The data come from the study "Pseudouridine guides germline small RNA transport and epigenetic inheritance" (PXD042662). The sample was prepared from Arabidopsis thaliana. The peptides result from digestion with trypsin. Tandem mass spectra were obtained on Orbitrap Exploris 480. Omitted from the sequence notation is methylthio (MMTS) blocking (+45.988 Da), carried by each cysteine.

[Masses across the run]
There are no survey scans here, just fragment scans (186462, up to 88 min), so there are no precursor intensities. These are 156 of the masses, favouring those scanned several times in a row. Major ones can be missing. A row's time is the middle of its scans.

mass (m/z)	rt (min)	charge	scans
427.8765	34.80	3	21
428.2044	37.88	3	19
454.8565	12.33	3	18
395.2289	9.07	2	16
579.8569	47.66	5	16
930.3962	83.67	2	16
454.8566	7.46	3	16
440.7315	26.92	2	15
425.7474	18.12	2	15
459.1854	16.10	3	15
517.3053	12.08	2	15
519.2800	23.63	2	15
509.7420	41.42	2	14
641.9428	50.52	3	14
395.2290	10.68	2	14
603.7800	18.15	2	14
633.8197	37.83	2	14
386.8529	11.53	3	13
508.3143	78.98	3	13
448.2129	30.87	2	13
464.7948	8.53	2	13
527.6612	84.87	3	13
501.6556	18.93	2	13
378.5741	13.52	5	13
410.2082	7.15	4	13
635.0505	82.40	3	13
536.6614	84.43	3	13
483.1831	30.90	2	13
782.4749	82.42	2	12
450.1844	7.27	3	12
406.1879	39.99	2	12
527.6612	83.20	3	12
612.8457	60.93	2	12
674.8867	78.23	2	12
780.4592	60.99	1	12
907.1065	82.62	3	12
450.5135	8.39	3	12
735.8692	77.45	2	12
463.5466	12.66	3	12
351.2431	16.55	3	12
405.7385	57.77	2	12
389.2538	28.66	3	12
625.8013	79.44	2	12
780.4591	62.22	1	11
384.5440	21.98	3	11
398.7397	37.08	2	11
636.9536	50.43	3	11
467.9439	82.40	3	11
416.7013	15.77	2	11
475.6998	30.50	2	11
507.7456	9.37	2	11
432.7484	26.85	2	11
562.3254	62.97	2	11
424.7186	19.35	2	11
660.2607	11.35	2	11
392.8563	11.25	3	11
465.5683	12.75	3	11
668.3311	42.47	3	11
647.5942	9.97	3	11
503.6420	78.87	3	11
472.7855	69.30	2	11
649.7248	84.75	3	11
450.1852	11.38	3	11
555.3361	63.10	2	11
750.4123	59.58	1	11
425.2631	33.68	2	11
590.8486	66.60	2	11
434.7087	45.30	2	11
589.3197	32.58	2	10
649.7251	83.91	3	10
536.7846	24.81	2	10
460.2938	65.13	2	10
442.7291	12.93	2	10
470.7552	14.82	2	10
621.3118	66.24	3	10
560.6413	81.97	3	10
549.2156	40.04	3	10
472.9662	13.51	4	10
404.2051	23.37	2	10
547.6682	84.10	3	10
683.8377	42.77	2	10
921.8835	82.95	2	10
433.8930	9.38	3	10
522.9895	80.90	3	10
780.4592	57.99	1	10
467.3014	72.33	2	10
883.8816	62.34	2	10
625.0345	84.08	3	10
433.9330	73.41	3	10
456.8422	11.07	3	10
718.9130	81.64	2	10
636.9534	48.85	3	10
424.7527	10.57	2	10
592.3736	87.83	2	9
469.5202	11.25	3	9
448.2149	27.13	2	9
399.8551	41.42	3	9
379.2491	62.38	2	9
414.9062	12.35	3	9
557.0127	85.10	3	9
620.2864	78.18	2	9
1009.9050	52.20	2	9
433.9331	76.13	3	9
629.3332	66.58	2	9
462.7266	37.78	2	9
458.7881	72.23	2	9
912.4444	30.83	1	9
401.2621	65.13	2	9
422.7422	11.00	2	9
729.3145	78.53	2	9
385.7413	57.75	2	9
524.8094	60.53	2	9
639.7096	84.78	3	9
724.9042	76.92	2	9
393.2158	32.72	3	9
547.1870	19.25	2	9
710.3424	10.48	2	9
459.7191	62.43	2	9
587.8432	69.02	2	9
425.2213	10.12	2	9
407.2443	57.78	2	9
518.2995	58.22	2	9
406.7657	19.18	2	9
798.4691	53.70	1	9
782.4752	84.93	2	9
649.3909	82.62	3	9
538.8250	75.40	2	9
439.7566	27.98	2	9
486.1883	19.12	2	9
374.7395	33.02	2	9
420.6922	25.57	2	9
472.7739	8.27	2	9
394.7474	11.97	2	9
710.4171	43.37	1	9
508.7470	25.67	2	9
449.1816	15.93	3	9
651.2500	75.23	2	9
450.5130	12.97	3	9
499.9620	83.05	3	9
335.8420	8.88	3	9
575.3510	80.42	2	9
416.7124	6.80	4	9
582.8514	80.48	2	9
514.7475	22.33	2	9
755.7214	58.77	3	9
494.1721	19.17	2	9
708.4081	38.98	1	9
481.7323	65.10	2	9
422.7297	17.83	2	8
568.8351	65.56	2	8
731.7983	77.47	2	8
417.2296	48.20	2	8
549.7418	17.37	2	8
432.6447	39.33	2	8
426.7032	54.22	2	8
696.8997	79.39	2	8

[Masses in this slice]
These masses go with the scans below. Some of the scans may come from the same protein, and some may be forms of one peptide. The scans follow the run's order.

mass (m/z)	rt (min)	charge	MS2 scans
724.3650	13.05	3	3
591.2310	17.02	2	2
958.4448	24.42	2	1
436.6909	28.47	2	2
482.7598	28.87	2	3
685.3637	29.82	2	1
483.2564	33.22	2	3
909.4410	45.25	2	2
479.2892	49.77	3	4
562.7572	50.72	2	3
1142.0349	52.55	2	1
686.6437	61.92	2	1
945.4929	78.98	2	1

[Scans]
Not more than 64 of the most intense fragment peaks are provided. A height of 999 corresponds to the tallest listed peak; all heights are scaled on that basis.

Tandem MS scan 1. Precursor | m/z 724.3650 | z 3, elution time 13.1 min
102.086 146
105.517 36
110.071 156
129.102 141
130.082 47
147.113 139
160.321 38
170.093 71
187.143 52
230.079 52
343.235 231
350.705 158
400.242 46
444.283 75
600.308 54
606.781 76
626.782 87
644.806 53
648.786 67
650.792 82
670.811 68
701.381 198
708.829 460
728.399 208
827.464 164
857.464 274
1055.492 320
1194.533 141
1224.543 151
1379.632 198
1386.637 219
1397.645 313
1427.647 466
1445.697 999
Assigned peaks:
147.113: y1
343.235: y3
444.283: y4
701.381: y6
857.464: y8
129.102: b2++
728.399: b6
827.464: b7
Peptide call: KKEENVVENDEGVQETPVK - 0.90
Protein: Srp40 C-terminal domain-containing protein (At5g57120, A0A178UMD7)

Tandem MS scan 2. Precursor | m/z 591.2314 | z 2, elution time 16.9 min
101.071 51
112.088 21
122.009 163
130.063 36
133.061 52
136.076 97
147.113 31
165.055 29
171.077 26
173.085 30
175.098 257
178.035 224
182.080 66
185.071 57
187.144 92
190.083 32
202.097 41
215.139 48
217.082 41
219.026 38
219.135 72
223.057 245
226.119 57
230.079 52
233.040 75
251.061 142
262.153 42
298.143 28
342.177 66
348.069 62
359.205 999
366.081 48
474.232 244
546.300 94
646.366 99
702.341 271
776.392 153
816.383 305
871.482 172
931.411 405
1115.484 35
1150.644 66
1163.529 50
Assigned peaks:
262.153: y2
359.205: y3
474.232: y4
702.341: y6
816.383: y7
931.411: y8
366.081: b3
342.177: y3-NH3
233.040: b2-H2O
348.069: b3-H2O
122.009: a1
223.057: a2
217.082: internal TD
230.079: internal DN
112.088: Imm-R-NH3
Peptide call: CTDNLDDPSR - 0.99
Protein: 12S seed storage protein CRA1 (CRA1, P15455)

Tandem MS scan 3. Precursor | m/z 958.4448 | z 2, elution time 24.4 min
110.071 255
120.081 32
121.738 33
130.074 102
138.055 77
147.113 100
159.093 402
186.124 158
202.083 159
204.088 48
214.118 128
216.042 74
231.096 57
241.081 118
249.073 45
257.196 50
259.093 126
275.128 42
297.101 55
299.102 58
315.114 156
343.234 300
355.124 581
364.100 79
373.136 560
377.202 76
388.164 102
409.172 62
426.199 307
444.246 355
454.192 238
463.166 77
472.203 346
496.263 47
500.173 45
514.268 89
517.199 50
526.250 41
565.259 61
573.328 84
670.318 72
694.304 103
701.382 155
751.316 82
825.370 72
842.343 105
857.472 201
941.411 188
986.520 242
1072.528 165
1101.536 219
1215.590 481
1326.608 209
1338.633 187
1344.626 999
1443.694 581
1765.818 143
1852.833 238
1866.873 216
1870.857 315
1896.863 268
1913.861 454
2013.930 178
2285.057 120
Assigned peaks:
147.113: y1
343.234: y3
573.328: y5
701.382: y6
857.472: y8
986.520: y9
1101.536: y10
1215.590: y11
1344.626: y12
1443.694: y13
259.093: b2
373.136: b3
472.203: b4
1326.608: y12-H2O
241.081: b2-H2O
355.124: b3-H2O
454.192: b4-H2O
231.096: a2
186.124: internal NV-CO
214.118: internal NV
Peptide call: EENVVENDEGVQETPVK selected as M+1 - 0.90
Protein: Srp40 C-terminal domain-containing protein (At5g57120, A0A178UMD7)

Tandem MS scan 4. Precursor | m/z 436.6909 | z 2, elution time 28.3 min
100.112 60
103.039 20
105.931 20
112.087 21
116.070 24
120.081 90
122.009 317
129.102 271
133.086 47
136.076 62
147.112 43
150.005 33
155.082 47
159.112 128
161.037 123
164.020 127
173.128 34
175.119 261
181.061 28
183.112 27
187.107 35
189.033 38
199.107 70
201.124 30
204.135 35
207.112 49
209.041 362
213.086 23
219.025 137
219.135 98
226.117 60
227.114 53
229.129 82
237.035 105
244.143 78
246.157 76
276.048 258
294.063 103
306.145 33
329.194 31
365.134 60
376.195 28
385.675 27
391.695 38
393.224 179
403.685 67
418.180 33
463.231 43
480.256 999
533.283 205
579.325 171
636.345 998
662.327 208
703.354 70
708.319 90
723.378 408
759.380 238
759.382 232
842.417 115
Assigned peaks:
175.119: y1
246.157: y2
393.224: y3
480.256: y4
579.325: y5
636.345: y6
723.378: y7
237.035: b2
229.129: y2-NH3
376.195: y3-NH3
463.231: y4-NH3
219.025: b2-H2O
276.048: b3-H2O
122.009: a1
209.041: a2
159.112: internal VS-CO
187.107: internal VS
306.145: internal SFA
112.087: Imm-R-NH3
120.081: Imm-F
Peptide call: CSGVSFAR - 0.99
Protein: 12S seed storage protein CRA1 (CRA1, P15455)
Probably co-isolated: IPEGFGPR, 2+, precursor 436.73. Ions: y3 329.194, y5 533.283, y6 662.327, y7 759.380

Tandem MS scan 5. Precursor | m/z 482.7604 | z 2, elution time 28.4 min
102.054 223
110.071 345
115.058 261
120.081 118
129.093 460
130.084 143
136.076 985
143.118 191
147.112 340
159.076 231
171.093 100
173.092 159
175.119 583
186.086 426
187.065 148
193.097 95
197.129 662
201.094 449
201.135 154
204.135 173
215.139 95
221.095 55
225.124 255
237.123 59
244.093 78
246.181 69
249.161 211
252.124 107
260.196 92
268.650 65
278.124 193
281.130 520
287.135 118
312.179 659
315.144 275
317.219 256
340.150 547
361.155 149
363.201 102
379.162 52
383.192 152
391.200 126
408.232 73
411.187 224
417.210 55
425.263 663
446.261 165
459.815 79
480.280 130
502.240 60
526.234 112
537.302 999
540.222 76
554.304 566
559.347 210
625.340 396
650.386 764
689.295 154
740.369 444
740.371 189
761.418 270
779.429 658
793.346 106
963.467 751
Assigned peaks:
147.112: y1
260.196: y2
317.219: y3
480.280: y4
537.302: y5
650.386: y6
779.429: y7
186.086: b3
130.084: y1-NH3
761.418: y7-H2O
391.200: internal IGYG
102.054: Imm-E
136.076: Imm-Y
Peptide call: GGAEIGYGLK - 0.99
Protein: Srp40 C-terminal domain-containing protein (At5g57120, A0A178UMD7)

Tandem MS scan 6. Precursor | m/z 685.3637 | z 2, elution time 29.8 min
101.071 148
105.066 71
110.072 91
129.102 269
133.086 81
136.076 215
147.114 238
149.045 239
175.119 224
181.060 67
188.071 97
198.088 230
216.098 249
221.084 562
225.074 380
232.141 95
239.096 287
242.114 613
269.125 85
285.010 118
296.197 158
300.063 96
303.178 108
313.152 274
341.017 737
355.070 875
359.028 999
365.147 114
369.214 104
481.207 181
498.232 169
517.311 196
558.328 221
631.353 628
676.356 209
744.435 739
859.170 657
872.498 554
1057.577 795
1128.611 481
Assigned peaks:
175.119: y1
232.141: y2
303.178: y3
517.311: y5
631.353: y6
744.435: y7
872.498: y8
1057.577: y10
1128.611: y11
242.114: b2
313.152: b3
498.232: b5
481.207: b5-NH3
676.356: precursor-H2O++
198.088: internal NT-H2O
216.098: internal NT
101.071: Imm-Q
Peptide call: (+26.02)-TNANAQINTLAGR - 0.60
Protein: 12S seed storage protein CRA1 (CRA1, P15455), if the peptide is right

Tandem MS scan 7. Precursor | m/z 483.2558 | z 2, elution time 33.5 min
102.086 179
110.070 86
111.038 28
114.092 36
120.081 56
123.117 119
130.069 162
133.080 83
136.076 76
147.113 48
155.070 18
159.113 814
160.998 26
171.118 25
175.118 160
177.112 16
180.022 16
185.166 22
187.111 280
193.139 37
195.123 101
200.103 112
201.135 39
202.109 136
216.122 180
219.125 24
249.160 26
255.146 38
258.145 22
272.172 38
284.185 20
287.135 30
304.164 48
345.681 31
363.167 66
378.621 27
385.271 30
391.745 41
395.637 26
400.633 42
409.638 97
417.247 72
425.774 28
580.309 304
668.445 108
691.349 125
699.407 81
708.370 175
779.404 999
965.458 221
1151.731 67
Assigned peaks:
175.118: y1
304.164: y2
417.247: y3
580.309: y4
708.370: y5
779.404: y6
187.111: b2
258.145: b3
287.135: y2-NH3
691.349: y5-NH3
345.681: y5-H2O++
159.113: a2
200.103: internal AQ
363.167: internal AQY
136.076: Imm-Y
Peptide call: SVAQYLER - 0.99
Protein: Srp40 C-terminal domain-containing protein (At5g57120, A0A178UMD7)

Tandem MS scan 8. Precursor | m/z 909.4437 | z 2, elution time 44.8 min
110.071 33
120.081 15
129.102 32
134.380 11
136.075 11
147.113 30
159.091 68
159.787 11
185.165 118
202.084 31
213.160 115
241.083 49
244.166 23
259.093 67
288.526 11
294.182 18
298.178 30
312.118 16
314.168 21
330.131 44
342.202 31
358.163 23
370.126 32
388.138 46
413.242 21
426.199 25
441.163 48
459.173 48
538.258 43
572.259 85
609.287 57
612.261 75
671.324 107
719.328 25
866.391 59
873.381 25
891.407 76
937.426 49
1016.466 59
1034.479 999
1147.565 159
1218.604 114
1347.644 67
Assigned peaks:
147.113: y1
294.182: y2
609.287: y5
866.391: y7
937.426: y8
1034.479: y9
1147.565: y10
1218.604: y11
1347.644: y12
213.160: b2
342.202: b3
671.324: b6
129.102: y1-H2O
1016.466: y9-H2O
185.165: a2
241.083: internal EE-H2O
259.093: internal EE
312.118: internal EEA-H2O
330.131: internal EEA
358.163: internal VEE
370.126: internal EEE-H2O
388.138: internal EEE
426.199: internal PAEQ
459.173: internal EEEA
612.261: internal PAEQAD
120.081: Imm-F
Peptide call: LVEEEALPAEQADEFK - 0.99
Protein: Protein HEAT INTOLERANT 4 (HIT4, A2RVJ8)

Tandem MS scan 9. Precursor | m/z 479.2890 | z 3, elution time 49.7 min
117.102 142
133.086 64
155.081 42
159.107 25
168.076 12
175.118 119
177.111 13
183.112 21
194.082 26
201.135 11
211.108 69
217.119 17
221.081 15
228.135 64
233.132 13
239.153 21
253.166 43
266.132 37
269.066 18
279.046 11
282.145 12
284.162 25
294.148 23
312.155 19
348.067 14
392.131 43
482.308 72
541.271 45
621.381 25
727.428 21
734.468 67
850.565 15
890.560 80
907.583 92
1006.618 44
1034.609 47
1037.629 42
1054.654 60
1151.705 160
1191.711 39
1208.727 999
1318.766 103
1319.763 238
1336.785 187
Assigned peaks:
175.118: y1
482.308: y4
850.565: y7
907.583: y8
1054.654: y9
1151.705: y10
1208.727: y11
1336.785: y12
228.135: b2
621.381: y5-NH3
734.468: y6-NH3
890.560: y8-NH3
1037.629: y9-NH3
1191.711: y11-NH3
1319.763: y12-NH3
211.108: b2-NH3
155.081: internal GP
Peptide call: VQGPFGVIRPPLR - 0.99
Protein: 12S seed storage protein CRA1 (CRA1, P15455)

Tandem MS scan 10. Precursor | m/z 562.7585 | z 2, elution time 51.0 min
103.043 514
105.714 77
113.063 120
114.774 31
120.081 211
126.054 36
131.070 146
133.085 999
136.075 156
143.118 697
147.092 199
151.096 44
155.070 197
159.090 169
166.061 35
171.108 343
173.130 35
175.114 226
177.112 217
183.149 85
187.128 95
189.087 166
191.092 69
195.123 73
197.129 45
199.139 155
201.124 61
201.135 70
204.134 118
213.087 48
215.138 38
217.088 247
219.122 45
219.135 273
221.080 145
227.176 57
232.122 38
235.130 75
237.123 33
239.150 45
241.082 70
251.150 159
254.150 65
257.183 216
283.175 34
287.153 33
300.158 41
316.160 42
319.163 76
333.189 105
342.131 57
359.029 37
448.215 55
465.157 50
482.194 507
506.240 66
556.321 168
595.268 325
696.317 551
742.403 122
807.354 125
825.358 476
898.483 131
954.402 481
Assigned peaks:
333.189: y3
595.268: y5
696.317: y6
825.358: y7
954.402: y8
300.158: b3
316.160: y3-NH3
465.157: y4-NH3
807.354: y7-H2O
143.118: a2
Peptide call: GLEETICSAR - 0.99
Protein: 12S seed storage protein CRA1 (CRA1, P15455)

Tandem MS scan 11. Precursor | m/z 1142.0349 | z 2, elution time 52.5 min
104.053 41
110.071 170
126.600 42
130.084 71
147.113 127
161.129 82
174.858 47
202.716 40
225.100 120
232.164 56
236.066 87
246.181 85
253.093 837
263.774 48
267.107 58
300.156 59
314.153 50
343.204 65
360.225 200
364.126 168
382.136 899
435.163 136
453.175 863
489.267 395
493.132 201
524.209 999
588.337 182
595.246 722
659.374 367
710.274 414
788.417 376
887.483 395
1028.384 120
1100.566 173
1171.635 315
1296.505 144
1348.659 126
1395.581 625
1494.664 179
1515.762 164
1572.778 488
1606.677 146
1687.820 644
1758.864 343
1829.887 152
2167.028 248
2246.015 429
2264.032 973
Assigned peaks:
147.113: y1
246.181: y2
360.225: y3
489.267: y4
588.337: y5
659.374: y6
788.417: y7
887.483: y8
1171.635: y11
1515.762: y14
1572.778: y15
1687.820: y16
1758.864: y17
1829.887: y18
2167.028: y21
253.093: b2
382.136: b3
453.175: b4
524.209: b5
595.246: b6
710.274: b7
1296.505: b13
1395.581: b14
1494.664: b15
130.084: y1-NH3
364.126: b3-H2O
435.163: b4-H2O
1606.677: b16-NH3
225.100: a2
267.107: internal HE
300.156: internal VEA
110.071: Imm-H
Peptide call: DHEAAAN(+0.98)GNTEANVVEAVENVK selected as M+1 - 0.90
Protein: Srp40 C-terminal domain-containing protein (At5g57120, A0A178UMD7)

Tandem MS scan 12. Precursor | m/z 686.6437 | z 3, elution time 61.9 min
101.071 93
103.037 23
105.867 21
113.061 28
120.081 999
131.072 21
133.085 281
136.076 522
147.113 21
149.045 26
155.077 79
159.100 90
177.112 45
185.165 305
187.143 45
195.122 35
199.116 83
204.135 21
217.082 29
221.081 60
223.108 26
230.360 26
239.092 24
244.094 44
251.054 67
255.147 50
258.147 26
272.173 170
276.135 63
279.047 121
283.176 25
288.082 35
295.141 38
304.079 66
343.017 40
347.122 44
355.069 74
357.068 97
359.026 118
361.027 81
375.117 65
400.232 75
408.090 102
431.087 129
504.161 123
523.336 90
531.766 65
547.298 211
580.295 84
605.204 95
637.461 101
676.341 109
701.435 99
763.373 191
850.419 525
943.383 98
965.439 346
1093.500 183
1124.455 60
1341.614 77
Assigned peaks:
272.173: y2
400.232: y3
547.298: y4
676.341: y5
763.373: y6
850.419: y7
965.439: y8
1093.500: y9
1341.614: y11
255.147: y2-NH3
185.165: a2
217.082: internal SE
244.094: internal QD
276.135: internal FQ
304.079: internal PGC
375.117: internal PGCA
504.161: internal PGCAE
101.071: Imm-Q
120.081: Imm-F
Peptide call: VIPGCAETFQDSSEFQPR selected as M+1 - 0.99
Protein: 12S seed storage protein CRA1 (CRA1, P15455)

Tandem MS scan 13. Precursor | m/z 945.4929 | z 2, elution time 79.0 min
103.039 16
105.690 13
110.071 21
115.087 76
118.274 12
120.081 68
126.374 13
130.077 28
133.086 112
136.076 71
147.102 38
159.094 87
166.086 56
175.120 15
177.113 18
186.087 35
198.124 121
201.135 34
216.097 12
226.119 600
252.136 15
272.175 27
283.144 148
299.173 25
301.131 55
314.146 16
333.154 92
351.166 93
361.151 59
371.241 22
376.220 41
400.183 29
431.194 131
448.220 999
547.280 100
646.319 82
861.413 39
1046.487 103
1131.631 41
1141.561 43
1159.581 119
Assigned peaks:
166.086: y1
351.166: y3
448.220: y4
547.280: y5
646.319: b6
861.413: b8
1046.487: b10
1159.581: b11
333.154: y3-H2O
431.194: y4-NH3
1141.561: b11-H2O
186.087: internal GQ
198.124: internal PQ-CO
216.097: internal SQ
226.119: internal PQ
299.173: internal GQL
314.146: internal QGQ
400.183: internal DGQV
120.081: Imm-F
Peptide call: VFDGQVSQGQLIAVPQGF - 0.90
Protein: 12S seed storage protein CRA1 (CRA1, P15455)

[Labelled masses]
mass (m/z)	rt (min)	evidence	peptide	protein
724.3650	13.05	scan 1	KKEENVVENDEGVQETPVK	Srp40 C-terminal domain-containing protein (A0A178UMD7)
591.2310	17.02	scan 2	CTDNLDDPSR	CRA1
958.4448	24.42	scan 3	EENVVENDEGVQETPVK selected as M+1	Srp40 C-terminal domain-containing protein (A0A178UMD7)
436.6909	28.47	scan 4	CSGVSFAR	CRA1
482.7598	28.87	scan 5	GGAEIGYGLK	Srp40 C-terminal domain-containing protein (A0A178UMD7)
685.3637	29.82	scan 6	(+26.02)-TNANAQINTLAGR (uncertain)	CRA1, if the peptide is right
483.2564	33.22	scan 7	SVAQYLER	Srp40 C-terminal domain-containing protein (A0A178UMD7)
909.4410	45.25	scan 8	LVEEEALPAEQADEFK	HIT4
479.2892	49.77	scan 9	VQGPFGVIRPPLR	CRA1
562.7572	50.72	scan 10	GLEETICSAR	CRA1
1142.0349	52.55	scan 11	DHEAAAN(+0.98)GNTEANVVEAVENVK selected as M+1	Srp40 C-terminal domain-containing protein (A0A178UMD7)
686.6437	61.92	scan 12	VIPGCAETFQDSSEFQPR selected as M+1	CRA1
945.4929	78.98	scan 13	VFDGQVSQGQLIAVPQGF	CRA1

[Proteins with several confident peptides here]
- Scans 1, 3, 5, 7 and 11: 5 peptides of Srp40 C-terminal domain-containing protein (At5g57120, A0A178UMD7). These scans cover residues 21-28, 68-89, 200-218 and 275-284 of its 330 residues.
- Scans 2, 4, 9, 10, 12 and 13: 6 peptides of 12S seed storage protein CRA1 (CRA1, P15455). These scans cover residues 69-76, 108-125, 251-263, 283-302 and 373-390 of its 472 residues. Scan 6 may belong here too.